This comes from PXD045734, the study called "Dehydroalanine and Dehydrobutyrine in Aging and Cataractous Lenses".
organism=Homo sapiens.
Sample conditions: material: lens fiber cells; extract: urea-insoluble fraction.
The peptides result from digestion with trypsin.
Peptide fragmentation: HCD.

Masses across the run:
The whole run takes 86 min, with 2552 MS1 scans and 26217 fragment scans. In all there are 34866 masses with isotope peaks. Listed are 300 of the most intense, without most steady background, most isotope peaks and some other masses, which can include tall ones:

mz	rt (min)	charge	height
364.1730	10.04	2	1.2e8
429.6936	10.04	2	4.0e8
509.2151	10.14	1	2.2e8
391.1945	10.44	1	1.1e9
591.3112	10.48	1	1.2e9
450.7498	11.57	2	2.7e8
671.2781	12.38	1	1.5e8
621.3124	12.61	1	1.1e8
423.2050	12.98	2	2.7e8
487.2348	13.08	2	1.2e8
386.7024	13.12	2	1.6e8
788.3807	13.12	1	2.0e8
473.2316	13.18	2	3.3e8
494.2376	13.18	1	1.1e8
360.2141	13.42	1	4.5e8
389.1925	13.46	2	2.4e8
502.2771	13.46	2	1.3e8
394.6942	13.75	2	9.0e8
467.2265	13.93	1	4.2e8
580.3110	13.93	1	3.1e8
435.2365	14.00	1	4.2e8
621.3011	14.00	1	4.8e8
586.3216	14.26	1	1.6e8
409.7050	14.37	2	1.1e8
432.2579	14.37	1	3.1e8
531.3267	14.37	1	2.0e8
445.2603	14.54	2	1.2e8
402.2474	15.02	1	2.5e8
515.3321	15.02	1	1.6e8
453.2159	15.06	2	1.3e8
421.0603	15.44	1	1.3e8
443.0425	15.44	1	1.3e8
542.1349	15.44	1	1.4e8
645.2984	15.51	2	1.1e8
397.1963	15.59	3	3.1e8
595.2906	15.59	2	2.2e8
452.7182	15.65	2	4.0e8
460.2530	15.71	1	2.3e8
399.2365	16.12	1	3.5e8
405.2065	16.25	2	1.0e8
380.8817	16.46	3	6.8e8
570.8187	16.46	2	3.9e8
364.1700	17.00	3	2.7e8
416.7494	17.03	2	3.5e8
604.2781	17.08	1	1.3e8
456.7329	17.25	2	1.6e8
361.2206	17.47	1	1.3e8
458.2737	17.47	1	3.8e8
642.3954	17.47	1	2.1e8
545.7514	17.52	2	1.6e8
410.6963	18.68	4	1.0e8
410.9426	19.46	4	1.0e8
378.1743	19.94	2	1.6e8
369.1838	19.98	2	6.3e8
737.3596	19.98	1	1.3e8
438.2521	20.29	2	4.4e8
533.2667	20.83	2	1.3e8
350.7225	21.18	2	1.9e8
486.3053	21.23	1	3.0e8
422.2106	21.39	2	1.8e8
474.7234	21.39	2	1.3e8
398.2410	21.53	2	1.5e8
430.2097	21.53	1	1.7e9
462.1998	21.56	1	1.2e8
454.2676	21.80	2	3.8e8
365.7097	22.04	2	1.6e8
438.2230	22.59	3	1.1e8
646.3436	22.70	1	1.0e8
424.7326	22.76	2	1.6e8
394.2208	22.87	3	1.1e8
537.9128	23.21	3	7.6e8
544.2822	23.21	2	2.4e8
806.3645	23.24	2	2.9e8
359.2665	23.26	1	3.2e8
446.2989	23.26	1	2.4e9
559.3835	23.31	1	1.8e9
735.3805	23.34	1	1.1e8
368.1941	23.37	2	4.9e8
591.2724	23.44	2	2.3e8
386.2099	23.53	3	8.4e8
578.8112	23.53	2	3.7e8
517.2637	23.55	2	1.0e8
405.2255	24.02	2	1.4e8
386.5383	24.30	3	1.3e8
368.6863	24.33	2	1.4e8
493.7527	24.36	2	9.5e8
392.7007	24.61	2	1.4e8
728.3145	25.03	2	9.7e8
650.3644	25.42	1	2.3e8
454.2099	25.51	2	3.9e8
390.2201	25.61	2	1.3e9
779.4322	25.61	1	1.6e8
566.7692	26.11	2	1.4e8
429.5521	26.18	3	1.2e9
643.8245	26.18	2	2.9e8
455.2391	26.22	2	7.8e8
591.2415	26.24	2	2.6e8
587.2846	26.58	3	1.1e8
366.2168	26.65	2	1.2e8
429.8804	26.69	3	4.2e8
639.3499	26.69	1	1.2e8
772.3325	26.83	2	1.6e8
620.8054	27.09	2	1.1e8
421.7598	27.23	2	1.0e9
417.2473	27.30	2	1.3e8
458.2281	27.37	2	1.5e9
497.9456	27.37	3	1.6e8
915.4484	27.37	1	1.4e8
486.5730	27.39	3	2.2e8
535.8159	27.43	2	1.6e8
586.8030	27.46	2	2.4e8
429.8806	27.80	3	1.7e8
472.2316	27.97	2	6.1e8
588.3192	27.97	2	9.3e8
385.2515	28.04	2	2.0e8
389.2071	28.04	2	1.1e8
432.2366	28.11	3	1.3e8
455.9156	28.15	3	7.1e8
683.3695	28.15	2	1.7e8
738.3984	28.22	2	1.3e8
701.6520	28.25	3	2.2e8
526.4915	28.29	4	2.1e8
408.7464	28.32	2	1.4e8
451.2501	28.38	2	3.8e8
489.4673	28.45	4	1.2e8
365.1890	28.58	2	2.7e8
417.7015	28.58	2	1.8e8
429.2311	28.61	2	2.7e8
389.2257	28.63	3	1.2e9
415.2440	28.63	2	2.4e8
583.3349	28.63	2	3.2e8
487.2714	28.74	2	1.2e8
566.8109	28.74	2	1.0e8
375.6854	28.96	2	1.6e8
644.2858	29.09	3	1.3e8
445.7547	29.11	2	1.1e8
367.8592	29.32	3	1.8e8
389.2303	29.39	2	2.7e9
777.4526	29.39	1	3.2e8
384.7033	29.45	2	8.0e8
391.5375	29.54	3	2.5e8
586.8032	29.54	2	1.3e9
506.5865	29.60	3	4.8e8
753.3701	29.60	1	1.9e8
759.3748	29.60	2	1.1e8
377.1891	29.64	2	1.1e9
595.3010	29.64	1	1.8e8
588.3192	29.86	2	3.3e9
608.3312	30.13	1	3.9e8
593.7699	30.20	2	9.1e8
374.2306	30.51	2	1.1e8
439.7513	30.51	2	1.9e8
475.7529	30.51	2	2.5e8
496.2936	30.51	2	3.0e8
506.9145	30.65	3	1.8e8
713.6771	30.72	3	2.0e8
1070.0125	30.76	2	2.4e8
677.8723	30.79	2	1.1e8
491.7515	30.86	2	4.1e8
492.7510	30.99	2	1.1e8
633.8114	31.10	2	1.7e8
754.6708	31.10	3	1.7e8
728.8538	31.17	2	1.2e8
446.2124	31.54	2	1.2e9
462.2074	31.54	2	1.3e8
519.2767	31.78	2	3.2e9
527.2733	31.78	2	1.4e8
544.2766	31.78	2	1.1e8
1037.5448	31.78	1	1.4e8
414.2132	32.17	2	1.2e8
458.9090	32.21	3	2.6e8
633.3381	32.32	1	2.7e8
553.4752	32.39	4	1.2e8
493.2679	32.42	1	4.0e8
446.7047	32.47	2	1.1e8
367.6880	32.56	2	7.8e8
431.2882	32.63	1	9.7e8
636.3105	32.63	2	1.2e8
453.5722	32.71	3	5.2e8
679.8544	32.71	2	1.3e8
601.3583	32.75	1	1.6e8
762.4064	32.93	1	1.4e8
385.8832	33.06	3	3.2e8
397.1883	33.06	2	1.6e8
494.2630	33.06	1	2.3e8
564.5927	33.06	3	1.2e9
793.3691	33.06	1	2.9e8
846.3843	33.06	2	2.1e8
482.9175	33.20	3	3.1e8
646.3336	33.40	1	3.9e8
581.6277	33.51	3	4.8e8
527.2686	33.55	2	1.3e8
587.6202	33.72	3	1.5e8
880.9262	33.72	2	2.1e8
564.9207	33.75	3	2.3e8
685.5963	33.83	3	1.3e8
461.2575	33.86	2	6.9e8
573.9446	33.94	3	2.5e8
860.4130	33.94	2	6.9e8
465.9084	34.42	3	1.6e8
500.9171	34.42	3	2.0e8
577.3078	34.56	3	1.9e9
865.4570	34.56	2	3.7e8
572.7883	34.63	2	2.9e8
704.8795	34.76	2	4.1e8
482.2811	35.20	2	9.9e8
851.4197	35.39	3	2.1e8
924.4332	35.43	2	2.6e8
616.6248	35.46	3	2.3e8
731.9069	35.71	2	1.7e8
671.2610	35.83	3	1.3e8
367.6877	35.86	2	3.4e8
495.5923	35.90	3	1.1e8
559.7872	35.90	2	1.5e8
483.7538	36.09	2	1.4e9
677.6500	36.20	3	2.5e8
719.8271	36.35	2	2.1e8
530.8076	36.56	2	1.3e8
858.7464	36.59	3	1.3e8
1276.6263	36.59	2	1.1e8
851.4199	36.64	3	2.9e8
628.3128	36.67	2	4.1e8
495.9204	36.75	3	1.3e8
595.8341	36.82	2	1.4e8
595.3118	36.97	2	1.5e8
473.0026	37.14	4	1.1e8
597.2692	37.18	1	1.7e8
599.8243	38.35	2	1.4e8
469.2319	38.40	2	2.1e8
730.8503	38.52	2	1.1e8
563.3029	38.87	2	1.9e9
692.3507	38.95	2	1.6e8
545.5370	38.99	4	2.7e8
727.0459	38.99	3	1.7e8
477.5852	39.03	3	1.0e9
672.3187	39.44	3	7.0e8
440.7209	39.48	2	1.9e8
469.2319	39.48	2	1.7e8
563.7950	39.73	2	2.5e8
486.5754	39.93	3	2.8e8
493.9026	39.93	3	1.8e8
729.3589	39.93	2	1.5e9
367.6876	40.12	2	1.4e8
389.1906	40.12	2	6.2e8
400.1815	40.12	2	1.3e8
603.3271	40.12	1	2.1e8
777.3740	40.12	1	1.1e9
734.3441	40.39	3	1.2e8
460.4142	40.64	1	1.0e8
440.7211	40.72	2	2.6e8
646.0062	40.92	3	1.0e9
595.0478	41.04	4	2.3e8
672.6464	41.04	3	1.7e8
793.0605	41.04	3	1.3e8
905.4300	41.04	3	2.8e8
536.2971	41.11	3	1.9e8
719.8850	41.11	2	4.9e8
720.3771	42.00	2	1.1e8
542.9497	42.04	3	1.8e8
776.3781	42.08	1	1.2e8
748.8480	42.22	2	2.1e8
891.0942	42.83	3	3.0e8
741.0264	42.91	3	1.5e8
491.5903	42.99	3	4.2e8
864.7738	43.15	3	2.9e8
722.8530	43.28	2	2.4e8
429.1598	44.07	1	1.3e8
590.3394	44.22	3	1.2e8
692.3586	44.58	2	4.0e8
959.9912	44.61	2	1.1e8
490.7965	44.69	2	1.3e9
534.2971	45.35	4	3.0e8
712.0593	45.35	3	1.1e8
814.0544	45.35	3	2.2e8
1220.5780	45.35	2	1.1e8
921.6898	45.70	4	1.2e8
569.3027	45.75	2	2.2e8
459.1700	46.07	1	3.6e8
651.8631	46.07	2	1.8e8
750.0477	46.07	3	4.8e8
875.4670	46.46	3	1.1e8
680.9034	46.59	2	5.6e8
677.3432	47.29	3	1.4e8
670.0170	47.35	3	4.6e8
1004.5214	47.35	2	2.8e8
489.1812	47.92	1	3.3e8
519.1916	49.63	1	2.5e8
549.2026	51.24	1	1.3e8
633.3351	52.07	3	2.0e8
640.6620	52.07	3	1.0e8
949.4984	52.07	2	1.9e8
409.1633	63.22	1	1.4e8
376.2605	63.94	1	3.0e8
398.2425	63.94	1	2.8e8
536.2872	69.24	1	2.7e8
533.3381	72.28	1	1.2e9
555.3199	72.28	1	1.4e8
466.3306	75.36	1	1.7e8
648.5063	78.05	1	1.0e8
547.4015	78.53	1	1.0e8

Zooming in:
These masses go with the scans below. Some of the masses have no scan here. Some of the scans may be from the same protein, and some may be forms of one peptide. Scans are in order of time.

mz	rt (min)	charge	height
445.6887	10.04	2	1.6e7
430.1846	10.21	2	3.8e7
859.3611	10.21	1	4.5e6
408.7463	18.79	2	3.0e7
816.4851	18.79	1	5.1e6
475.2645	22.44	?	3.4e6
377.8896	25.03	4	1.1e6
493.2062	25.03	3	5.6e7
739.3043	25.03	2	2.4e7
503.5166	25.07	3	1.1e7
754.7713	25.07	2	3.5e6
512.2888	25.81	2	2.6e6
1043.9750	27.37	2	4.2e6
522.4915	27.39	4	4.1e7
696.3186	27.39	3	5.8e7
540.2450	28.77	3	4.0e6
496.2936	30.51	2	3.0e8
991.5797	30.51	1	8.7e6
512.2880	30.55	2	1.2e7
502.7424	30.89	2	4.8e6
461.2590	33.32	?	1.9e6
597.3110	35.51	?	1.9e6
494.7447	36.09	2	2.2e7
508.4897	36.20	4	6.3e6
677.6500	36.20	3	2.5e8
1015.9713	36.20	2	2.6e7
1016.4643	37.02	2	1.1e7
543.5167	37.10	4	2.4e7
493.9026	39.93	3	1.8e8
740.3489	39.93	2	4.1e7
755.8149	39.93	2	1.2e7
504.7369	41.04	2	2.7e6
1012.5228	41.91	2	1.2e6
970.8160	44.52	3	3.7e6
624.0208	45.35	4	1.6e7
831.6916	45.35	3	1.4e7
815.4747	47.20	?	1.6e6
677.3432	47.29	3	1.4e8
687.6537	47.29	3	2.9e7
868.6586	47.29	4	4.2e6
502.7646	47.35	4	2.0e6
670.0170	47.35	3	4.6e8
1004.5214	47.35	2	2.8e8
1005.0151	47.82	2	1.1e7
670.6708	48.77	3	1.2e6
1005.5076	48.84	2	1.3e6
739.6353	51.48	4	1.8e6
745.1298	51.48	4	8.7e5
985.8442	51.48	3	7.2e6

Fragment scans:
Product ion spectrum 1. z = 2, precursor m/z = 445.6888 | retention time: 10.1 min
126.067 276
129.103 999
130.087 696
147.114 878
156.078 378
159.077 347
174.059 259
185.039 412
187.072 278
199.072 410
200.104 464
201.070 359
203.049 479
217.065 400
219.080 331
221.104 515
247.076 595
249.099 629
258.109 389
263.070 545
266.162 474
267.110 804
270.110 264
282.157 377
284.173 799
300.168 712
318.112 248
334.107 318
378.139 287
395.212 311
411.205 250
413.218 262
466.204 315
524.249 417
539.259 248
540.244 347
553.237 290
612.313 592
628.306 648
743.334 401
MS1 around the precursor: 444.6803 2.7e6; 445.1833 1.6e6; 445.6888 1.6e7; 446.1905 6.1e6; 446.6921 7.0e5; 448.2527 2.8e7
First choice: M(ox)DAQEH(ox)K
How sure: 60%
Alternative assignments: none found
Fragment matches:
129.103  y1-H2O
130.087  y1-NH3
147.114  y1
199.072  b2-CH4SO
263.070  b2
270.110  b3-CH4SO
282.157  y2-H2O
300.168  y2
334.107  b3
539.259  y4-H2O
540.244  y4-NH3
628.306  y5
743.334  y6

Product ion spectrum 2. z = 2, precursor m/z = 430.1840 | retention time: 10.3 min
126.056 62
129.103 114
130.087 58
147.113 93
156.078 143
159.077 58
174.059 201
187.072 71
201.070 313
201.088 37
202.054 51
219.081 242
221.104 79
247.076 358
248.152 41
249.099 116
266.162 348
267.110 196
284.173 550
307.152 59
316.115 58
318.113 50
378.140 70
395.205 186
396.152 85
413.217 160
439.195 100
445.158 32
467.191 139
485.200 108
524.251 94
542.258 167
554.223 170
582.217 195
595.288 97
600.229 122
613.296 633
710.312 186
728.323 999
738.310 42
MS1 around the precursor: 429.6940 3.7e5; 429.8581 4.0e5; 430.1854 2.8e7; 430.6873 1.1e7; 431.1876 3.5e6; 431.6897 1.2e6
First choice: MDAQ(deam)EHK
How sure: 99%
Alternative assignments: none found
Fragment matches:
129.103  y1-H2O
130.087  y1-NH3
147.113  y1
159.077  DA-CO internal
187.072  DA internal
201.088  AQ(deam) internal
219.081  a2
247.076  b2
249.099  EH-H2O internal
266.162  y2-H2O
267.110  EH internal
284.173  y2
307.152  y5 2+
316.115  DAQ(deam) internal
318.113  b3
378.140  Q(deam)EH-H2O internal
395.205  y3-H2O
396.152  Q(deam)EH internal
413.217  y3
445.158  DAQ(deam)E internal
467.191  AQ(deam)EH internal
524.251  y4-H2O
542.258  y4
595.288  y5-H2O
613.296  y5
710.312  y6-H2O
728.323  y6

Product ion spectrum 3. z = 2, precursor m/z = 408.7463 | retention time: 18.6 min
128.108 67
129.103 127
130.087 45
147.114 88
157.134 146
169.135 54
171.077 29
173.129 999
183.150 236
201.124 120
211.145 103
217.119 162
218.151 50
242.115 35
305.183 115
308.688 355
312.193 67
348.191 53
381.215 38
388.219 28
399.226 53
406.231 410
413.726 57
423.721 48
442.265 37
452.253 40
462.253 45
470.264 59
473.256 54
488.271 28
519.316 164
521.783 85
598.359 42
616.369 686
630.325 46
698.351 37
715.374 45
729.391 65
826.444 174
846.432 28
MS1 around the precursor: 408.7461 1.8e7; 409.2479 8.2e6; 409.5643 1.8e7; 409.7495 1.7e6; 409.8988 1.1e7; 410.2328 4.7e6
First choice: TVPITSAK
How sure: 99%
Alternative assignments: none found
Fragment matches:
129.103  y1-H2O
130.087  y1-NH3
147.114  y1
173.129  a2
183.150  PI-CO internal
201.124  b2
211.145  PI internal
218.151  y2
305.183  y3
308.688  y6 2+
312.193  PIT internal
388.219  y4-H2O
399.226  PITS internal
406.231  y4
470.264  PITSA internal
519.316  y5
598.359  y6-H2O
616.369  y6

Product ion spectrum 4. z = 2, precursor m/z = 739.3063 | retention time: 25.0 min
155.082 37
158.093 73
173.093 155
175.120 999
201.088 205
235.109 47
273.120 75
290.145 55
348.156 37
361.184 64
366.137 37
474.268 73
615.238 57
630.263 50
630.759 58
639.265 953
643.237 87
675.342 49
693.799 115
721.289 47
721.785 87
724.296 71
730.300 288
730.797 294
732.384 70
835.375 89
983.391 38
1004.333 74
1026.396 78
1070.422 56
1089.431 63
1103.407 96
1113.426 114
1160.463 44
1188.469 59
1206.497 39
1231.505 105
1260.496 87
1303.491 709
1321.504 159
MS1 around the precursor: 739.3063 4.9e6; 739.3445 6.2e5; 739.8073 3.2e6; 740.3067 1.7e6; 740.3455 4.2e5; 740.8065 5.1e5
First choice: unknown

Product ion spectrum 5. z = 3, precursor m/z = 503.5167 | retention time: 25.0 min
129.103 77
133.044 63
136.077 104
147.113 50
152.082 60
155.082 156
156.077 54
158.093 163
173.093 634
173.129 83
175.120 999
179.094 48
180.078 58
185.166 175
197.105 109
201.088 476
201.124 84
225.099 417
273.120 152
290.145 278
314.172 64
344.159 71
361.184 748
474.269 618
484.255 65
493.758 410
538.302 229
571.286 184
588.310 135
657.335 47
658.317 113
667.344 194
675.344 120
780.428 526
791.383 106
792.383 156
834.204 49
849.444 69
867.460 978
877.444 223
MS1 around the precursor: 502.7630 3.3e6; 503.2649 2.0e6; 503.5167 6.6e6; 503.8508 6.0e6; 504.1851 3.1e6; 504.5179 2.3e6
First choice: AEFSGEC(cam)SNLADR and an iron(III) ion in place of three protons (+52.911 Da), position not fixed by the fragments
How sure: 90%
Alternative assignments: none found
Fragment matches:
133.044  C(cam) immonium
158.093  y1-NH3
173.093  a2
175.120  y1
201.088  b2
273.120  y2-NH3
290.145  y2
344.159  y3-NH3
361.184  y3
474.269  y4
571.286  y5-NH3
588.310  y5
657.335  y6-H2O
658.317  y6-NH3
675.344  y6
834.204  b7

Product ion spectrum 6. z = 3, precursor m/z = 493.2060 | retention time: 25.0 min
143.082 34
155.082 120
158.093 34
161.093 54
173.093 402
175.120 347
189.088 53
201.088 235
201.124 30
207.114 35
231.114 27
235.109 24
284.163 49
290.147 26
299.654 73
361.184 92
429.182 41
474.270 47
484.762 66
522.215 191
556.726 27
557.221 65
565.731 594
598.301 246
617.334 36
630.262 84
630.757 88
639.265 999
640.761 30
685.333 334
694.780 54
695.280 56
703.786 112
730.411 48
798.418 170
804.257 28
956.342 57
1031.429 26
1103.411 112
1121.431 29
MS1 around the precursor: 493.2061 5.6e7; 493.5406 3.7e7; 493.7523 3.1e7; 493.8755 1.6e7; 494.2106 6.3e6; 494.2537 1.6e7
Against scan 5, this peptide measures about 30.93 Da lighter. The peaks in common include scan 5's b2, y1, y2, y3 and y4.
First choice: AEFSGEC(cam)SNLADR + a sodium ion in place of a proton (+21.982 Da) (site open)
How sure: 90%
Alternative assignments: none found
Fragment matches:
158.093  y1-NH3
173.093  a2
175.120  y1
201.088  b2
207.114  FS-CO internal
235.109  FS internal
290.147  y2
361.184  y3
474.270  y4
522.215  y9 2+
556.726  y10-H2O 2+
557.221  y10-NH3 2+
565.731  y10 2+
630.262  y11-H2O 2+
630.757  y11-NH3 2+
639.265  y11 2+
694.780  y12-H2O 2+
695.280  y12-NH3 2+
703.786  y12 2+

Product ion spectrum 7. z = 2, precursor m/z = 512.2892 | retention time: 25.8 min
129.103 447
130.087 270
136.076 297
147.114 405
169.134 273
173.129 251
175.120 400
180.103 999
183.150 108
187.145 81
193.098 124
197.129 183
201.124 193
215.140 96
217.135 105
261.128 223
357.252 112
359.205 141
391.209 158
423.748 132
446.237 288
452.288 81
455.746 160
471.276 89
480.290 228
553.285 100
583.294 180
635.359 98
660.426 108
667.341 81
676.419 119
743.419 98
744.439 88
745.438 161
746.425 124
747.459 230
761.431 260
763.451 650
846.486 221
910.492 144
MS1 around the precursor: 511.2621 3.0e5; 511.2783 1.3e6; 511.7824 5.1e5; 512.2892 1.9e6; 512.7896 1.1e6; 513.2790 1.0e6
First choice: LM(ox)SFRP(ox)IK
How sure: 35%
Alternative assignments: none found
Fragment matches:
129.103  y1-H2O
130.087  y1-NH3
147.114  y1
197.129  b2-CH4SO
261.128  b2
391.209  SFR internal
423.748  y7-CH4SO 2+
455.746  y7 2+
480.290  precursor-CH4SO 2+
676.419  y5
745.438  y6-H2O
746.425  y6-NH3
763.451  y6
846.486  y7-CH4SO
910.492  y7

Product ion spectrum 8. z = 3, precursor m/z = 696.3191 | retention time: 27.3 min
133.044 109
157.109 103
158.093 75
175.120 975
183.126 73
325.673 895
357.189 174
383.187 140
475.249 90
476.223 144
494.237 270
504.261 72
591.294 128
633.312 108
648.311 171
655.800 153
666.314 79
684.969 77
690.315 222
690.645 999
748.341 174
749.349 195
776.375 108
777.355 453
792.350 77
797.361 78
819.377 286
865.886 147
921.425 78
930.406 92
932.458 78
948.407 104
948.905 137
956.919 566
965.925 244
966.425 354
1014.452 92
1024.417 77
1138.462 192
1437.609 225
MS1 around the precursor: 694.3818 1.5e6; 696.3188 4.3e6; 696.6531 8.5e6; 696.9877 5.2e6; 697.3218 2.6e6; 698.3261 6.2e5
First choice: RAEFSGEC(cam)SNLADRGFDR
How sure: 99%
Alternative assignments: none found
Fragment matches:
133.044  C(cam) immonium
157.109  y1-H2O
158.093  y1-NH3
175.120  y1
325.673  y5 2+
357.189  b3
383.187  y6 2+
475.249  y8 2+
476.223  y4-H2O
494.237  y4
504.261  b4
591.294  b5
633.312  y5-NH3
648.311  b6
655.800  y11 2+
690.315  precursor-H2O 3+
690.645  precursor-NH3 3+
748.341  y6-NH3
777.355  b7
792.350  y14 2+
797.361  b14 2+
819.377  y7-NH3
865.886  y15 2+
930.406  y16 2+
932.458  y8-NH3
948.407  b17-NH3 2+
948.905  b17-NH3 2+ isotope
956.919  b17 2+
965.925  y17 2+
966.425  y17 2+ isotope
1024.417  b9
1138.462  b10
1437.609  b13

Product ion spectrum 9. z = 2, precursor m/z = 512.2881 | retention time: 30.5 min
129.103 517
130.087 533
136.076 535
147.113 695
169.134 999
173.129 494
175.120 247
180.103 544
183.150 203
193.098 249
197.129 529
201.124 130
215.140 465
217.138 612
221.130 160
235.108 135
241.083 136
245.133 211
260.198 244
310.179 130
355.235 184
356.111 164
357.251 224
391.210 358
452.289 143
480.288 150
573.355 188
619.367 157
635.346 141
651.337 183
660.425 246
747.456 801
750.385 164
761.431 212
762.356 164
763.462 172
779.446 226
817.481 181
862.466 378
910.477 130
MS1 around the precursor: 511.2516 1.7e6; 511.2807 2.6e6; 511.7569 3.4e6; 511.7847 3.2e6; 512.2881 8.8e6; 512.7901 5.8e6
First choice: LM(diox)SFRPIK
How sure: 70%
Alternative assignments: none found
Fragment matches:
129.103  y1-H2O
130.087  y1-NH3
147.113  y1
260.198  y2
357.251  y3
391.210  SFR internal
660.425  y5
747.456  y6

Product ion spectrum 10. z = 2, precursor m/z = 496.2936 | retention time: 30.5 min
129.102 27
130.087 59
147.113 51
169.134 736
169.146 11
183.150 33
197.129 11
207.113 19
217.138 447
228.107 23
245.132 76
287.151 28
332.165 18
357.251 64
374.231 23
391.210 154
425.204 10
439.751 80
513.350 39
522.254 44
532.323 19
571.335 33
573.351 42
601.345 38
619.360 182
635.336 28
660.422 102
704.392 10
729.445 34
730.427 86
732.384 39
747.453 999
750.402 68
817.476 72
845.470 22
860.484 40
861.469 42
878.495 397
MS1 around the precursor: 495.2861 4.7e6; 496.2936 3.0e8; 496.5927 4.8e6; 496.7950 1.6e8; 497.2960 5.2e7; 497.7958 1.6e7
First choice: LMSFRPIK
How sure: 99%
Alternative assignments: none found
Fragment matches:
129.102  y1-H2O
130.087  y1-NH3
147.113  y1
217.138  a2
245.132  b2
332.165  b3
357.251  y3
374.231  y6 2+
391.210  SFR internal
439.751  y7 2+
513.350  y4
522.254  MSFR internal
635.336  b5
660.422  y5
704.392  a6
729.445  y6-H2O
730.427  y6-NH3
732.384  b6
747.453  y6
817.476  a7
845.470  b7
860.484  y7-H2O
861.469  y7-NH3
878.495  y7

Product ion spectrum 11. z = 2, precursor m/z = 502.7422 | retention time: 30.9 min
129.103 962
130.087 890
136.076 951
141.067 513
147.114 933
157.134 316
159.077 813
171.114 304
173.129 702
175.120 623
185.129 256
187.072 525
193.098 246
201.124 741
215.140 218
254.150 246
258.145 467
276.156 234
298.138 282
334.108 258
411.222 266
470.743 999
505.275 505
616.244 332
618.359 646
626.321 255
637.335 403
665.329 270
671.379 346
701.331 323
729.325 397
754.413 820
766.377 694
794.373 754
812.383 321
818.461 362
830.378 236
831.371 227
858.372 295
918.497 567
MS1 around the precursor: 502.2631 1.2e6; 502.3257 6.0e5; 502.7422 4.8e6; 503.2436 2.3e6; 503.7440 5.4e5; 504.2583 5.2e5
First choice: GEM(ox)FILEK plus a sodium ion in place of a proton (+21.982 Da), site not determined
How sure: 90%
Alternative assignments: none found
Fragment matches:
129.103  y1-H2O
130.087  y1-NH3
147.114  y1
159.077  a2
187.072  b2
298.138  y2
334.108  b3
411.222  y3
470.743  precursor-CH4SO 2+
671.379  y5
754.413  y6-CH4SO
794.373  b7-CH4SO
830.378  a7
858.372  b7

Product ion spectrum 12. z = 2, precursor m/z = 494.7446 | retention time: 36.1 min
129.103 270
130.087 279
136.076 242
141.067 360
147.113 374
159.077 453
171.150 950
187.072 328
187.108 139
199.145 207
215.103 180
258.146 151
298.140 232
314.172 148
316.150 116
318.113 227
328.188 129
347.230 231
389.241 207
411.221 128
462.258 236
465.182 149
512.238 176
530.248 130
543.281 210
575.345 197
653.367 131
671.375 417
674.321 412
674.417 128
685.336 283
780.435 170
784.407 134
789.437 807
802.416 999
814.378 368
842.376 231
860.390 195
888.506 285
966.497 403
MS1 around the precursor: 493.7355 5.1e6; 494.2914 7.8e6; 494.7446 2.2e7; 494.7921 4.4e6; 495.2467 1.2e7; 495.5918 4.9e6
Compared with scan 11, the neutral mass is about 16.00 Da lighter. Recurring here: that scan's b2, y1, y2, y3 and y5. Shifted by that mass: that scan's b3 to 318.113, b7 to 842.376.
First choice: GEMFILEK + a sodium ion in place of a proton (+21.982 Da) (site open)
How sure: 90%
Alternative assignments: none found
Fragment matches:
129.103  y1-H2O
130.087  y1-NH3
147.113  y1
159.077  a2
187.072  b2
298.140  y2
318.113  b3
411.221  y3
465.182  b4
653.367  y5-H2O
671.375  y5
784.407  y6-H2O
802.416  y6
814.378  a7
842.376  b7

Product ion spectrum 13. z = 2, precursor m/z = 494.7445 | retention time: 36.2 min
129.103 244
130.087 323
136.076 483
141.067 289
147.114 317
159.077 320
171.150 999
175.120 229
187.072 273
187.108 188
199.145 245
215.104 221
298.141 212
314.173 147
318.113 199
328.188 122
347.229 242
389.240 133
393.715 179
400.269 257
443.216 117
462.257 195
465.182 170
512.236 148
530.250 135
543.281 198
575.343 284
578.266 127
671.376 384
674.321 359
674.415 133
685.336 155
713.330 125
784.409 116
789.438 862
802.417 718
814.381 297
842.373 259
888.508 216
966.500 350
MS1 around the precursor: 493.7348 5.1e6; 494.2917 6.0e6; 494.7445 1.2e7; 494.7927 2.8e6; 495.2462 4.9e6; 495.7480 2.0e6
The same precursor as scan 12 and at about the same time. The peaks in common include scan 12's b2, b3, b4, b7, y1, y2, y5 and y6.
First choice: GEMFILEK with a sodium ion in place of a proton (+21.982 Da); the site is not settled
How sure: 90%
Alternative assignments: none found
Fragment matches:
129.103  y1-H2O
130.087  y1-NH3
147.114  y1
159.077  a2
187.072  b2
298.141  y2
318.113  b3
465.182  b4
578.266  b5
671.376  y5
784.409  y6-H2O
802.417  y6
814.381  a7
842.373  b7

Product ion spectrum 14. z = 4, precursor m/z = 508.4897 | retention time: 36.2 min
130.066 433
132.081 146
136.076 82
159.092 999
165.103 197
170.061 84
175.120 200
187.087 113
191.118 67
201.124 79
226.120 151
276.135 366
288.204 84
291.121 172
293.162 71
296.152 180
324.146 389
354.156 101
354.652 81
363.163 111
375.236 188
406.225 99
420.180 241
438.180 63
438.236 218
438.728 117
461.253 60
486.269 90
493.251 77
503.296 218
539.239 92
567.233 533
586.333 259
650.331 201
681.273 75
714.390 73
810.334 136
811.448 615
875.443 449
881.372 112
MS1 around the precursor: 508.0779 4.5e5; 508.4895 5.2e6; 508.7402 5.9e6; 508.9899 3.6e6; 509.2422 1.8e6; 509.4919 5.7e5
First choice: HWNEWGAFQPQM(ox)QSLR
How sure: 99%
Alternative assignments: none found
Fragment matches:
159.092  W immonium
175.120  y1
201.124  SL internal
226.120  QP internal
276.135  FQ internal
288.204  y2
296.152  a2
324.146  b2
375.236  y3
420.180  b3-H2O
486.269  y4-NH3
493.251  y8-H2O 2+
503.296  y4
539.239  a4
567.233  b4
586.333  y5-CH4SO
650.331  y5
714.390  y6-CH4SO
810.334  b6
811.448  y7-CH4SO
875.443  y7
881.372  b7

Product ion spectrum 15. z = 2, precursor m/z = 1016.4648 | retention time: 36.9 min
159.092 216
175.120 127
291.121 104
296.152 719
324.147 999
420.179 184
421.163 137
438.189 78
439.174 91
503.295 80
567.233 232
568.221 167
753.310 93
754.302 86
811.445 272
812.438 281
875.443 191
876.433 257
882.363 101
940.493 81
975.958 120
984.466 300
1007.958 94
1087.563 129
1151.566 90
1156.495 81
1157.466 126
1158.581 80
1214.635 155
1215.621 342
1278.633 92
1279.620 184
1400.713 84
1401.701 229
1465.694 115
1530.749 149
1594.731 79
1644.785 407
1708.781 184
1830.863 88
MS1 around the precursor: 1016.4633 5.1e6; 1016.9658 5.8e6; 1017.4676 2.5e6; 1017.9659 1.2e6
First choice: HWNEWGAFQPQ(deam)M(ox)QSLR
How sure: 50%
Alternative assignments: HWNEWGAFQ(deam)PQM(ox)QSLR (35%); HWNEWGAFQP(ox)Q(deam)MQSLR (5%)
Positional isomers that this scan does not fully resolve.
Fragment matches, assuming the first:
159.092  W immonium
175.120  y1
296.152  a2
324.147  b2
420.179  b3-H2O
421.163  b3-NH3
438.189  b3
503.295  y4
567.233  b4
753.310  b5
876.433  y7
940.493  y8-CH4SO
984.466  precursor-CH4SO 2+
1007.958  precursor-NH3 2+
1087.563  y9-CH4SO
1156.495  b9
1215.621  y11-CH4SO
1279.620  y11
1401.701  y12-CH4SO
1465.694  y12
1594.731  y13
1644.785  y14-CH4SO
1708.781  y14
1830.863  y15-CH4SO

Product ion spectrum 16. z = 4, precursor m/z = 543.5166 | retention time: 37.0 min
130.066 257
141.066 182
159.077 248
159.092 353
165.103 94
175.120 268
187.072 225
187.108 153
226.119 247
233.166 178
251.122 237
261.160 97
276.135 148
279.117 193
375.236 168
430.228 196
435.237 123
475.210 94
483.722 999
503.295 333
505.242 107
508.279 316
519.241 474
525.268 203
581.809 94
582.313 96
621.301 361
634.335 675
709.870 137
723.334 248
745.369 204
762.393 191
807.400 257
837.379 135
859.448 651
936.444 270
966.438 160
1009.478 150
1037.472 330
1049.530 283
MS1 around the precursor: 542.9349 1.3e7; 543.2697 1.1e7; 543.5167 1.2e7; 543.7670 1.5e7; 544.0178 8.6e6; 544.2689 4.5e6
Compared with scan 14, the neutral mass is about 140.11 Da heavier. Recurring here: that scan's y1, y3 and y4.
First choice: RHWNEWGAFQPQMQSLR
How sure: 99%
Alternative assignments: none found
Fragment matches:
159.092  W immonium
175.120  y1
226.119  QP internal
276.135  FQ internal
375.236  y3
430.228  y7 2+
475.210  b7-NH3 2+
483.722  b7 2+
503.295  y4
519.241  b8 2+
634.335  y5
723.334  b5
745.369  y6-NH3
762.393  y6
859.448  y7
966.438  b7
1009.478  a8
1037.472  b8

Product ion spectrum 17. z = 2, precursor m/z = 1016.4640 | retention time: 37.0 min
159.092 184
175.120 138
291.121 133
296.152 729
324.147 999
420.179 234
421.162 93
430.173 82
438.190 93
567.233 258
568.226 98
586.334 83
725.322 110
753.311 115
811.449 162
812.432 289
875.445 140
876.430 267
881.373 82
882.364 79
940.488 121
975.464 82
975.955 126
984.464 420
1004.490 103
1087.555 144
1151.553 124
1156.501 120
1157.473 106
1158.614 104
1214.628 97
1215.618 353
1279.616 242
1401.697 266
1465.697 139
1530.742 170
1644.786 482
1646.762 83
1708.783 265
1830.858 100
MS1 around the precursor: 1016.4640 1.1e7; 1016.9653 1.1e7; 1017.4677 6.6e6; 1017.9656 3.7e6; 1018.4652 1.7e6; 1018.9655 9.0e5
First choice: HWNEWGAFQPQ(deam)M(ox)QSLR
How sure: 40%
Alternative assignments: HWNEWGAFQPQM(ox)Q(deam)SLR (35%); HWNEWGAFQ(deam)PQM(ox)QSLR (10%)
Positional isomers that this scan does not fully resolve.
Fragment matches, assuming the first:
159.092  W immonium
175.120  y1
296.152  a2
324.147  b2
420.179  b3-H2O
421.162  b3-NH3
430.173  WNE internal
438.190  b3
567.233  b4
586.334  y5-CH4SO
725.322  a5
753.311  b5
812.432  y7-CH4SO
876.430  y7
881.373  b7
940.488  y8-CH4SO
984.464  precursor-CH4SO 2+
1004.490  y8
1087.555  y9-CH4SO
1151.553  y9
1156.501  b9
1215.618  y11-CH4SO
1279.616  y11
1401.697  y12-CH4SO
1465.697  y12
1530.742  y13-CH4SO
1644.786  y14-CH4SO
1708.783  y14
1830.858  y15-CH4SO

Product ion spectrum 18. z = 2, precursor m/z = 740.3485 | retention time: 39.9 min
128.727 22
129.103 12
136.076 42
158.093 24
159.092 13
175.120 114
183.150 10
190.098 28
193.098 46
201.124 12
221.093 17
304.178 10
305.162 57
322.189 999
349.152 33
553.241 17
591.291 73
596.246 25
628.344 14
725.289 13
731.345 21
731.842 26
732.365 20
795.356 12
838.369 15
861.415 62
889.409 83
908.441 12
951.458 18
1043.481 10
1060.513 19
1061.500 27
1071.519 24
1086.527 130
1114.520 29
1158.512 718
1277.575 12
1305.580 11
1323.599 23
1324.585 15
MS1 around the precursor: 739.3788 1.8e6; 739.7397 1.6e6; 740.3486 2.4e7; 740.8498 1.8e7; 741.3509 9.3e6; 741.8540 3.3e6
First choice: GYQYLLEPGDFR with a sodium ion in place of a proton (+21.982 Da); the site is not settled
How sure: 90%
Alternative assignments: none found
Fragment matches:
136.076  Y immonium
158.093  y1-NH3
175.120  y1
193.098  a2
221.093  b2
304.178  y2-H2O
305.162  y2-NH3
322.189  y2
349.152  b3
591.291  y5
725.289  y6-NH3
731.345  precursor-H2O 2+
731.842  precursor-NH3 2+
838.369  y7-NH3
861.415  a7
889.409  b7
951.458  y8-NH3
1043.481  b9
1114.520  y9-NH3
1158.512  b10
1305.580  b11

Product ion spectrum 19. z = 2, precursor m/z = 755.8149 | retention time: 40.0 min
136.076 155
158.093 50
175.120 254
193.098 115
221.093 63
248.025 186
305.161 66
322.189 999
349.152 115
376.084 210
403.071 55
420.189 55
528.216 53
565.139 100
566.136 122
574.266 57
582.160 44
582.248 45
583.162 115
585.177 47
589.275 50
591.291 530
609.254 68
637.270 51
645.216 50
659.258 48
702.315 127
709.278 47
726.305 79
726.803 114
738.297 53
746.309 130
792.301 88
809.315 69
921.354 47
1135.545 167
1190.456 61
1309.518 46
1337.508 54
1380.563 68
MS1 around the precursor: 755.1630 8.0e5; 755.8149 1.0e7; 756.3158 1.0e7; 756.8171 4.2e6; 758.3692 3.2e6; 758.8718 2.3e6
First choice: GYQYLLEPGDFR and an iron(III) ion in place of three protons (+52.911 Da), position not fixed by the fragments
How sure: 40%
Alternative assignments: none found
Fragment matches:
136.076  Y immonium
158.093  y1-NH3
175.120  y1
193.098  a2
221.093  b2
305.161  y2-NH3
322.189  y2
349.152  b3
420.189  y3-NH3
574.266  y5-NH3
591.291  y5

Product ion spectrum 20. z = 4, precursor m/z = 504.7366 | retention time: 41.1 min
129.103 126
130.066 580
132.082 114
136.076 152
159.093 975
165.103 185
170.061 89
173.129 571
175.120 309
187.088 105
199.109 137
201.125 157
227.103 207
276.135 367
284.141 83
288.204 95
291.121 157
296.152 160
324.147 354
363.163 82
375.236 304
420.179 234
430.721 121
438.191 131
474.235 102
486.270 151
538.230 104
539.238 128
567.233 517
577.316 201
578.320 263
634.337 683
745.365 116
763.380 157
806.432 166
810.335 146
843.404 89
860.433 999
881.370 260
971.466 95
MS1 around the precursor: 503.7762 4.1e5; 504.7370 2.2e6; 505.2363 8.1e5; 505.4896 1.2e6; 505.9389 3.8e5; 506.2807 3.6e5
Compared with scan 14, this peptide measures about 15.01 Da lighter. The peaks in common include scan 14's b2, b4, b6, b7, y1, y2 and y3. Shifted by that mass: that scan's y7 to 860.433.
First choice: HWNEWGAFQPQ(deam)MQSLR
How sure: 98%
Alternative assignments: none found
Fragment matches:
159.093  W immonium
173.129  SL-CO internal
175.120  y1
199.109  PQ(deam)-CO internal
201.125  SL internal
227.103  PQ(deam) internal
276.135  FQ internal
288.204  y2
296.152  a2
324.147  b2
375.236  y3
420.179  b3-H2O
430.721  y7 2+
438.191  b3
486.270  y4-NH3
539.238  a4
567.233  b4
634.337  y5
745.365  y6-H2O
763.380  y6
810.335  b6
843.404  y7-NH3
860.433  y7
881.370  b7
971.466  y8-NH3

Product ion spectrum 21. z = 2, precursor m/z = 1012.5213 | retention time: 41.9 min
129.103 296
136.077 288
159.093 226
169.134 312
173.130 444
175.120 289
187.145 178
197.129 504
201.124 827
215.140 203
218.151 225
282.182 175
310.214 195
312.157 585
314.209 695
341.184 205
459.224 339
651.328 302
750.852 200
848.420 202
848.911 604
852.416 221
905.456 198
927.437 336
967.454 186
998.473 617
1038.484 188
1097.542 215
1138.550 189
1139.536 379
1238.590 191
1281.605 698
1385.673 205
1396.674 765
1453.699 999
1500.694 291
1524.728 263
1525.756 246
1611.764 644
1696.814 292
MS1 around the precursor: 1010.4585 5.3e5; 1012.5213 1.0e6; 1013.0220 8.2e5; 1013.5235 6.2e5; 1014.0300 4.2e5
First choice: SIIVSAGP(ox)WVAFEQSNFR
How sure: 45%
Alternative assignments: SIIVSAGPW(ox)VAFEQSNFR (30%)
Positional isomers that this scan does not fully resolve.
Fragment matches, assuming the first:
159.093  W immonium
173.130  a2
175.120  y1
201.124  b2
314.209  b3
651.328  y5
927.437  y7
998.473  y8
1097.542  y9
1396.674  y11
1453.699  y12
1524.728  y13
1611.764  y14

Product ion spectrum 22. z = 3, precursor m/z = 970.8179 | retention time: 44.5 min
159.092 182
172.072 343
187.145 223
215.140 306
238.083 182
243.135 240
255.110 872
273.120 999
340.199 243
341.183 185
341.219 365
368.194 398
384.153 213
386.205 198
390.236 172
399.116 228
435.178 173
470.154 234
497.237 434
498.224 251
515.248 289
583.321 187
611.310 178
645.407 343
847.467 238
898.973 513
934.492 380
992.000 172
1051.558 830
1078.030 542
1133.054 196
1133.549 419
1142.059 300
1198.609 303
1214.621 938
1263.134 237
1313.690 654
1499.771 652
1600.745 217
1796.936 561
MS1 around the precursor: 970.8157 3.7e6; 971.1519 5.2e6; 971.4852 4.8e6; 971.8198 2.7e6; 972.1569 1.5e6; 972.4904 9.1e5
First choice: GNTIEIQGDDAPSLWVYGFSDRVGSVK
How sure: 99%
Alternative assignments: none found
Fragment matches:
159.092  W immonium
172.072  b2
187.145  TI-CO internal
215.140  TI internal
243.135  IE internal
255.110  b3-H2O
273.120  b3
368.194  b4-H2O
386.205  b4
390.236  y4
497.237  b5-H2O
498.224  b5-NH3
515.248  b5
611.310  b6-NH3
645.407  y6
847.467  y8
898.973  y16 2+
934.492  y17 2+
992.000  y18 2+
1051.558  y10
1078.030  y20 2+
1133.054  y21-H2O 2+
1133.549  y21-NH3 2+
1142.059  y21 2+
1198.609  y22 2+
1214.621  y11
1263.134  y23 2+
1313.690  y12
1499.771  y13
1796.936  y16

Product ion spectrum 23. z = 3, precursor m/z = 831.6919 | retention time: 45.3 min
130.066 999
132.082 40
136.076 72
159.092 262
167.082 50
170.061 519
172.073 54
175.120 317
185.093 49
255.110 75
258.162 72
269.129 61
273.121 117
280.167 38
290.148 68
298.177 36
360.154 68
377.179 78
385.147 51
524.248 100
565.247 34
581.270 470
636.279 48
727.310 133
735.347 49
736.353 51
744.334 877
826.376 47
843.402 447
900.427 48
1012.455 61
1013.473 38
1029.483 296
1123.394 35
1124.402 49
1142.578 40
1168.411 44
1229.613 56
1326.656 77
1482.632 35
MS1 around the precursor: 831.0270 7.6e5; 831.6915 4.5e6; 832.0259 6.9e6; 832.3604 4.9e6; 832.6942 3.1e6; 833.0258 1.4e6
First choice: GNTIEIQGDDAPSLWVYGFSDR with an iron(III) ion in place of three protons (+52.911 Da); the site is not settled
How sure: 90%
Alternative assignments: none found
Fragment matches:
136.076  Y immonium
159.092  W immonium
167.082  PS-H2O internal
172.073  b2
175.120  y1
185.093  PS internal
255.110  b3-H2O
273.121  b3
280.167  PSL-H2O internal
290.148  y2
298.177  PSL internal
360.154  y3-NH3
377.179  y3
524.248  y4
581.270  y5
727.310  y6-NH3
744.334  y6
826.376  y7-NH3
843.402  y7
1012.455  y8-NH3
1029.483  y8
1142.578  y9
1326.656  y11

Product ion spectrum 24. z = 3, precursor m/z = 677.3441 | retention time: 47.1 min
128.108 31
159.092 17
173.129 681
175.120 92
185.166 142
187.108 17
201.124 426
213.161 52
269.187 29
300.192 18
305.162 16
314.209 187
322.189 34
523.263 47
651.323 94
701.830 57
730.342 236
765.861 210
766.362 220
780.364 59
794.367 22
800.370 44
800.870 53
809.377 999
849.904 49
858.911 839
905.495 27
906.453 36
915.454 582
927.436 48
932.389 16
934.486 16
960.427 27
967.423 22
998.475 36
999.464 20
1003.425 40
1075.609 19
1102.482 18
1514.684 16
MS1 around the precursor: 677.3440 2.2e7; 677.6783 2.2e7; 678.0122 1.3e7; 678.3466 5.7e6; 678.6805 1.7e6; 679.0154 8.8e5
First choice: not identified

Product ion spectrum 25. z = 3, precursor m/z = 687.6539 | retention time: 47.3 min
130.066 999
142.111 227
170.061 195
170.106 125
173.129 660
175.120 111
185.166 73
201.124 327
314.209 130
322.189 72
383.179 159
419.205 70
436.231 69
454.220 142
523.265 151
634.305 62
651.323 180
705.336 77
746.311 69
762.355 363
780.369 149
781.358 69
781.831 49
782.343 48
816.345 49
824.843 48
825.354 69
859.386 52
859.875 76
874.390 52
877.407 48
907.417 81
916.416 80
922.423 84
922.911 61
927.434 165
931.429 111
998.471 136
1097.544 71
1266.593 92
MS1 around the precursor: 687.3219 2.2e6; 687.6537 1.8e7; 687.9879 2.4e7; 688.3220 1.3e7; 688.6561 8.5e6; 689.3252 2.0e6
First choice: unknown

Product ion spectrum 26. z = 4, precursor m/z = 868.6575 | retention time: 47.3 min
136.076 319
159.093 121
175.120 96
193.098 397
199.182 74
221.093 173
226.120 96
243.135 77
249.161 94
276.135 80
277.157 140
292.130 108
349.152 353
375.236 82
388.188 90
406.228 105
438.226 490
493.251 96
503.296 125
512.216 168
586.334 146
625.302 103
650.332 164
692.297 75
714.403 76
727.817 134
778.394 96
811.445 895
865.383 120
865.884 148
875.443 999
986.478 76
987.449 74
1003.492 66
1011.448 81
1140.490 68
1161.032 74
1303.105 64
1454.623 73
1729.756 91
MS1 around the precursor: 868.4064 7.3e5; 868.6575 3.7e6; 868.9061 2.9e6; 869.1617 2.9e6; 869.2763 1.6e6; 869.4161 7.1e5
First choice: GYQYLLEPGDFRHWN(deam)EWGAFQPQM(ox)QSLR at M+1
How sure: 75%
Alternative assignments: GYQYLLEPGDFRHWN(deam)EWGAFQ(deam)PQM(ox)QSLR (10%)
A deamidated peptide is hard to tell from a heavier isotope of the unmodified one.
Fragment matches, assuming the first:
136.076  Y immonium
159.093  W immonium
175.120  y1
193.098  a2
221.093  b2
226.120  QP internal
243.135  LE internal
249.161  YL-CO internal
276.135  FQ internal
277.157  YL internal
292.130  YQ internal
349.152  b3
375.236  y3
406.228  y7-CH4SO 2+
438.226  y7 2+
493.251  y8-H2O 2+
503.296  y4
512.216  b4
586.334  y5-CH4SO
625.302  b5
650.332  y5
778.394  y6
811.445  y7-CH4SO
875.443  y7
986.478  y8-NH3
1161.032  b19 2+

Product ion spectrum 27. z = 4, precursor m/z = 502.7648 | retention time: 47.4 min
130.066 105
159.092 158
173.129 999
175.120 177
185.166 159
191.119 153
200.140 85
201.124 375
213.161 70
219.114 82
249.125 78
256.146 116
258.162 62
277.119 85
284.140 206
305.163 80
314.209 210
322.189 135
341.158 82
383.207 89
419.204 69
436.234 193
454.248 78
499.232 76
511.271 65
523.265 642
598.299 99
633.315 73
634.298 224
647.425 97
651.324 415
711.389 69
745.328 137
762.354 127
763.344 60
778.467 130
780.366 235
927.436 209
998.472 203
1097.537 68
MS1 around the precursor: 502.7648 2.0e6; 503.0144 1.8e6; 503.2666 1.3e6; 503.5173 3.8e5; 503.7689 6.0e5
First choice: SIIVSAGPWVAFEQSNFR
How sure: 99%
Alternative assignments: none found
Fragment matches:
159.092  W immonium
173.129  a2
175.120  y1
185.166  IV-CO internal
191.119  AF-CO internal
201.124  b2
213.161  IV internal
219.114  AF internal
249.125  FE-CO internal
256.146  PW-CO internal
277.119  FE internal
284.140  PW internal
305.163  y2-NH3
314.209  b3
322.189  y2
383.207  PWV internal
419.204  y3-NH3
436.234  y3
454.248  PWVA internal
523.265  y4
633.315  y5-H2O
634.298  y5-NH3
651.324  y5
762.354  y6-H2O
763.344  y6-NH3
780.366  y6
927.436  y7
998.472  y8
1097.537  y9

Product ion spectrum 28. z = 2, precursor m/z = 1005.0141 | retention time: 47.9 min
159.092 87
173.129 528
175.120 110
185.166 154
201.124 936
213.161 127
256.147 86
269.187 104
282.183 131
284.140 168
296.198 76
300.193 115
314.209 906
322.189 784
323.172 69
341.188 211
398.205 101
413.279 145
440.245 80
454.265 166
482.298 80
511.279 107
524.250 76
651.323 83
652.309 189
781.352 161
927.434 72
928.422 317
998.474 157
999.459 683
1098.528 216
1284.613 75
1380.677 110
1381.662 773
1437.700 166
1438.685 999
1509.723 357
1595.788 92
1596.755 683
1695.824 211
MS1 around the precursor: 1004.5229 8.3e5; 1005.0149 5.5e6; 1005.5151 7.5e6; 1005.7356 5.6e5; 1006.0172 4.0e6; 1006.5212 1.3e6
Against scan 27, this peptide measures about 0.98 Da heavier. Recurring here: scan 27's b2, b3, y1 and y2. Shifted by that mass: that scan's y4 to 524.250, y5 to 652.309, y6 to 781.352, y7 to 928.422, y8 to 999.459.
First choice: SIIVSAGPWVAFEQSN(deam)FR
How sure: 98%
Alternative assignments: none found
Fragment matches:
159.092  W immonium
173.129  a2
175.120  y1
185.166  IV-CO internal
201.124  b2
213.161  IV internal
256.147  PW-CO internal
282.183  IVS-H2O internal
284.140  PW internal
296.198  b3-H2O
300.193  IVS internal
314.209  b3
322.189  y2
413.279  b4
482.298  b5-H2O
524.250  y4
652.309  y5
781.352  y6
928.422  y7
999.459  y8
1098.528  y9
1284.613  y10
1381.662  y11
1438.685  y12
1509.723  y13
1596.755  y14
1695.824  y15

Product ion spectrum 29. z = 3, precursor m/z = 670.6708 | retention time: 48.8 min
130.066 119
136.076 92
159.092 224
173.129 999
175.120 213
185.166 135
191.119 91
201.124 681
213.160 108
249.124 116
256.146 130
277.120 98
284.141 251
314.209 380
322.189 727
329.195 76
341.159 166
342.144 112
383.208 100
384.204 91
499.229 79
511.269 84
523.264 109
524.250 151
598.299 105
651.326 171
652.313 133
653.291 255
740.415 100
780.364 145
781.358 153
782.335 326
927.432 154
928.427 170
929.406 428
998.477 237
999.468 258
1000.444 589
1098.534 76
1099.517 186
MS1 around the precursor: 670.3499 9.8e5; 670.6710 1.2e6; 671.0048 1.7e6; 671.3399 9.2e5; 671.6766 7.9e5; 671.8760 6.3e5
Relative to scan 28, the neutral mass is about 0.98 Da heavier. Shared peaks include that scan's b2, b3, y1, y2 and y4. Shifted by that mass: that scan's y5 to 653.291, y6 to 782.335, y7 to 929.406, y8 to 1000.444, y9 to 1099.517.
First choice: SIIVSAGPWVAFEQ(deam)SN(deam)FR
How sure: 98%
Alternative assignments: none found
Fragment matches:
159.092  W immonium
173.129  a2
175.120  y1
185.166  IV-CO internal
201.124  b2
213.160  IV internal
249.124  FE-CO internal
256.146  PW-CO internal
277.120  FE internal
284.141  PW internal
314.209  b3
322.189  y2
383.208  PWV internal
524.250  y4
653.291  y5
782.335  y6
929.406  y7
1000.444  y8
1099.517  y9

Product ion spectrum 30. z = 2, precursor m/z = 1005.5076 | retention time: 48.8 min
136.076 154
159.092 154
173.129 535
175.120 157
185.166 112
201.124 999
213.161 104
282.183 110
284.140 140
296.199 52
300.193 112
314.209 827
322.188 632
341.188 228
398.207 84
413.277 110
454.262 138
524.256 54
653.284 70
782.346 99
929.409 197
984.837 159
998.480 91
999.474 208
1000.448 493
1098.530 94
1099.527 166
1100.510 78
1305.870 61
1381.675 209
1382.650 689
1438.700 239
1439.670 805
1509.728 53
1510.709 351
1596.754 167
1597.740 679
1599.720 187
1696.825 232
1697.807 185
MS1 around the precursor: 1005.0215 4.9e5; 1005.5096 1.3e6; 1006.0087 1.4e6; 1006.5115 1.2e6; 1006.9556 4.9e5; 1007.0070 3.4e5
The same neutral mass as scan 29, in a different charge state and at about the same time. The peaks in common include that scan's y1, y2, y4, y5, y6, y7, y8 and y9.
First choice: SIIVSAGPWVAFEQ(deam)SN(deam)FR
How sure: 98%
Alternative assignments: none found
Fragment matches:
159.092  W immonium
173.129  a2
175.120  y1
185.166  IV-CO internal
201.124  b2
213.161  IV internal
282.183  IVS-H2O internal
284.140  PW internal
296.199  b3-H2O
300.193  IVS internal
314.209  b3
322.188  y2
413.277  b4
524.256  y4
653.284  y5
782.346  y6
929.409  y7
1000.448  y8
1099.527  y9
1382.650  y11
1439.670  y12
1510.709  y13
1597.740  y14
1696.825  y15

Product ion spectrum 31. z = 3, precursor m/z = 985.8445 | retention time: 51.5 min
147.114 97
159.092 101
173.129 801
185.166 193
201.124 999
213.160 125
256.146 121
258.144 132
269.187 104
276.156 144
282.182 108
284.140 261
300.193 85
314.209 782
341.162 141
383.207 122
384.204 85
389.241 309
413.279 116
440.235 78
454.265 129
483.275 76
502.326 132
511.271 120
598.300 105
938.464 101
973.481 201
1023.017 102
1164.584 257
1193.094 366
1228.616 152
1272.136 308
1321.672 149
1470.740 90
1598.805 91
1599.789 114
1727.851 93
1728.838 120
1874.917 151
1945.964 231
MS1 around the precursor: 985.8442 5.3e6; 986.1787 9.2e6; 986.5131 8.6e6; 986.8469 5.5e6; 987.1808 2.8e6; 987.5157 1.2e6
Compared with scan 27, the neutral mass is about 947.48 Da heavier. Shared peaks include scan 27's b2 and b3. Shifted by that mass: scan 27's y4 to 1470.740 (y12 here), y5 to 1598.805 (y13 here), y6 to 1727.851 (y14 here), y7 to 1874.917 (y15 here), y8 to 1945.964 (y16 here).
First choice: SIIVSAGPWVAFEQSNFRGEMFILEK
How sure: 99%
Alternative assignments: none found
Fragment matches:
147.114  y1
159.092  W immonium
173.129  a2
185.166  IV-CO internal
201.124  b2
213.160  IV internal
256.146  PW-CO internal
258.144  y2-H2O
276.156  y2
282.182  IVS-H2O internal
284.140  PW internal
300.193  IVS internal
314.209  b3
341.162  GPW internal
383.207  PWV internal
389.241  y3
413.279  b4
440.235  GPWV internal
502.326  y4
973.481  y16 2+
1023.017  y17 2+
1164.584  y19 2+
1193.094  y20 2+
1228.616  y21 2+
1272.136  y22 2+
1321.672  y23 2+
1470.740  y12
1598.805  y13
1727.851  y14
1874.917  y15
1945.964  y16

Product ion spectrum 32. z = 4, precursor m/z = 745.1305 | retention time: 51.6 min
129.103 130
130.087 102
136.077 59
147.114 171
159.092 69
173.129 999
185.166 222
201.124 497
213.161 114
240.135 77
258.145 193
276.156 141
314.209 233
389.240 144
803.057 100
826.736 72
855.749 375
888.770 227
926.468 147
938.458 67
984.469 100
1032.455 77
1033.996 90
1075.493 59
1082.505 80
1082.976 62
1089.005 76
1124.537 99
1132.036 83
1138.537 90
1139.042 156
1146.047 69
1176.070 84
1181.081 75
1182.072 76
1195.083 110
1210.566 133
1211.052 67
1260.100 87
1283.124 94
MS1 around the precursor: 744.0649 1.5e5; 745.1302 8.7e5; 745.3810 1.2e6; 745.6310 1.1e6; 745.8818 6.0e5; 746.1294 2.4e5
First choice: SIIVSAGPWVAFEQSNFRGEMFILEK with a sodium ion in place of a proton (+21.982 Da) (unlocalised)
How sure: 40%
Alternative assignments: none found
Fragment matches:
129.103  y1-H2O
130.087  y1-NH3
147.114  y1
159.092  W immonium
173.129  a2
185.166  IV-CO internal
201.124  b2
213.161  IV internal
258.145  y2-H2O
276.156  y2
314.209  b3
389.240  y3
803.057  y20 3+
826.736  y21 3+
855.749  y22 3+
888.770  y23 3+
926.468  y24 3+
984.469  y16 2+
1033.996  y17 2+
1195.083  y20-H2O 2+
1283.124  y22 2+

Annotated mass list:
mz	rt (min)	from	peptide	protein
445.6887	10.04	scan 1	M(ox)DAQEH(ox)K (uncertain)	CRYBB1, if the peptide is right
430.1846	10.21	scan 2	MDAQ(deam)EHK	CRYBB1
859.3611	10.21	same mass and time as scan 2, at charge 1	MDAQ(deam)EHK	CRYBB1
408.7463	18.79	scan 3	TVPITSAK	CRYBB1
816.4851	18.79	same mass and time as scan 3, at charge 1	TVPITSAK	CRYBB1
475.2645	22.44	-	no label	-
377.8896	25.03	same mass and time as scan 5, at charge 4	AEFSGEC(cam)SNLADR plus an iron(III) ion in place of three protons (+52.911 Da), site not determined	CRYBB1
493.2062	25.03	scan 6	AEFSGEC(cam)SNLADR plus a sodium ion in place of a proton (+21.982 Da), site not determined	CRYBB1
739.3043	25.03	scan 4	no label	-
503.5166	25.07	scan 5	AEFSGEC(cam)SNLADR with an iron(III) ion in place of three protons (+52.911 Da); the site is not settled	CRYBB1
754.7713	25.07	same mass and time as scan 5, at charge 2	AEFSGEC(cam)SNLADR with an iron(III) ion in place of three protons (+52.911 Da) (unlocalised)	CRYBB1
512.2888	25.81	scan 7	LM(ox)SFRP(ox)IK (only a guess)	CRYBB1, if the peptide is right
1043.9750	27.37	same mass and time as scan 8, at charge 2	RAEFSGEC(cam)SNLADRGFDR	CRYBB1
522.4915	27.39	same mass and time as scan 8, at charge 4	RAEFSGEC(cam)SNLADRGFDR	CRYBB1
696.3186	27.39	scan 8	RAEFSGEC(cam)SNLADRGFDR	CRYBB1
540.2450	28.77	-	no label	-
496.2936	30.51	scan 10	LMSFRPIK	CRYBB1
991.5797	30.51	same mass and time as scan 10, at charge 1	LMSFRPIK	CRYBB1
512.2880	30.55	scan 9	LM(diox)SFRPIK (uncertain)	CRYBB1, if the peptide is right
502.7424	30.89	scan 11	GEM(ox)FILEK with a sodium ion in place of a proton (+21.982 Da); the site is not settled	CRYBB1
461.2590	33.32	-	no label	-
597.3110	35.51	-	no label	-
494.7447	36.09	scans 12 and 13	GEMFILEK with a sodium ion in place of a proton (+21.982 Da) (unlocalised)	CRYBB1
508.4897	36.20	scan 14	HWNEWGAFQPQM(ox)QSLR	CRYBB1
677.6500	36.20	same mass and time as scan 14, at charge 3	HWNEWGAFQPQM(ox)QSLR	CRYBB1
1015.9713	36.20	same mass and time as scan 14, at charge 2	HWNEWGAFQPQM(ox)QSLR	CRYBB1
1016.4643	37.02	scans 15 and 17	HWNEWGAFQPQ(deam)M(ox)QSLR (site uncertain)	CRYBB1
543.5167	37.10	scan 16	RHWNEWGAFQPQMQSLR	CRYBB1
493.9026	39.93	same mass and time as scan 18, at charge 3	GYQYLLEPGDFR plus a sodium ion in place of a proton (+21.982 Da), site not determined	CRYBB1
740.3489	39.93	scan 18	GYQYLLEPGDFR with a sodium ion in place of a proton (+21.982 Da) (unlocalised)	CRYBB1
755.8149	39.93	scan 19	GYQYLLEPGDFR + an iron(III) ion in place of three protons (+52.911 Da) (site open) (only a guess)	CRYBB1, if the peptide is right
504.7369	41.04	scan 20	HWNEWGAFQPQ(deam)MQSLR	CRYBB1
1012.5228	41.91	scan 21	SIIVSAGP(ox)WVAFEQSNFR (only a guess)	CRYBB1, if the peptide is right
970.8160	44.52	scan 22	GNTIEIQGDDAPSLWVYGFSDRVGSVK	CRYBB1
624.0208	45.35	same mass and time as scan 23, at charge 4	GNTIEIQGDDAPSLWVYGFSDR + an iron(III) ion in place of three protons (+52.911 Da) (site open)	CRYBB1
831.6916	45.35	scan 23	GNTIEIQGDDAPSLWVYGFSDR plus an iron(III) ion in place of three protons (+52.911 Da), site not determined	CRYBB1
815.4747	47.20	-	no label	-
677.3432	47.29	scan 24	no label	-
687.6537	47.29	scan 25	no label	-
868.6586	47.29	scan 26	GYQYLLEPGDFRHWN(deam)EWGAFQPQM(ox)QSLR at M+1 (uncertain)	CRYBB1
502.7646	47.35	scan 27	SIIVSAGPWVAFEQSNFR	CRYBB1
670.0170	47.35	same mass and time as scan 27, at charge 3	SIIVSAGPWVAFEQSNFR	CRYBB1
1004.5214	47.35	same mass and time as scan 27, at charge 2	SIIVSAGPWVAFEQSNFR	CRYBB1
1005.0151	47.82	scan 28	SIIVSAGPWVAFEQSN(deam)FR	CRYBB1
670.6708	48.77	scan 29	SIIVSAGPWVAFEQ(deam)SN(deam)FR	CRYBB1
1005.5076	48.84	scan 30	SIIVSAGPWVAFEQ(deam)SN(deam)FR	CRYBB1
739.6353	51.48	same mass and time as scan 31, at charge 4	SIIVSAGPWVAFEQSNFRGEMFILEK	CRYBB1
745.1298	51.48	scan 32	SIIVSAGPWVAFEQSNFRGEMFILEK + a sodium ion in place of a proton (+21.982 Da) (site open) (only a guess)	CRYBB1, if the peptide is right
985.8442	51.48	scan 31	SIIVSAGPWVAFEQSNFRGEMFILEK	CRYBB1

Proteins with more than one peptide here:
- Scans 2, 3, 5, 6, 8, 10, 11, 12, 13, 14, 15, 16, 17, 18, 20, 22, 23, 26, 27, 28, 29, 30 and 31: 14 peptides of Beta-crystallin B1 (CRYBB1, P53674). These scans cover residues 43-50, 73-90, 93-118, 136-150, 161-187 and 203-230 of its 252 residues. Scans 1, 7, 9, 19, 21 and 32 may belong here too.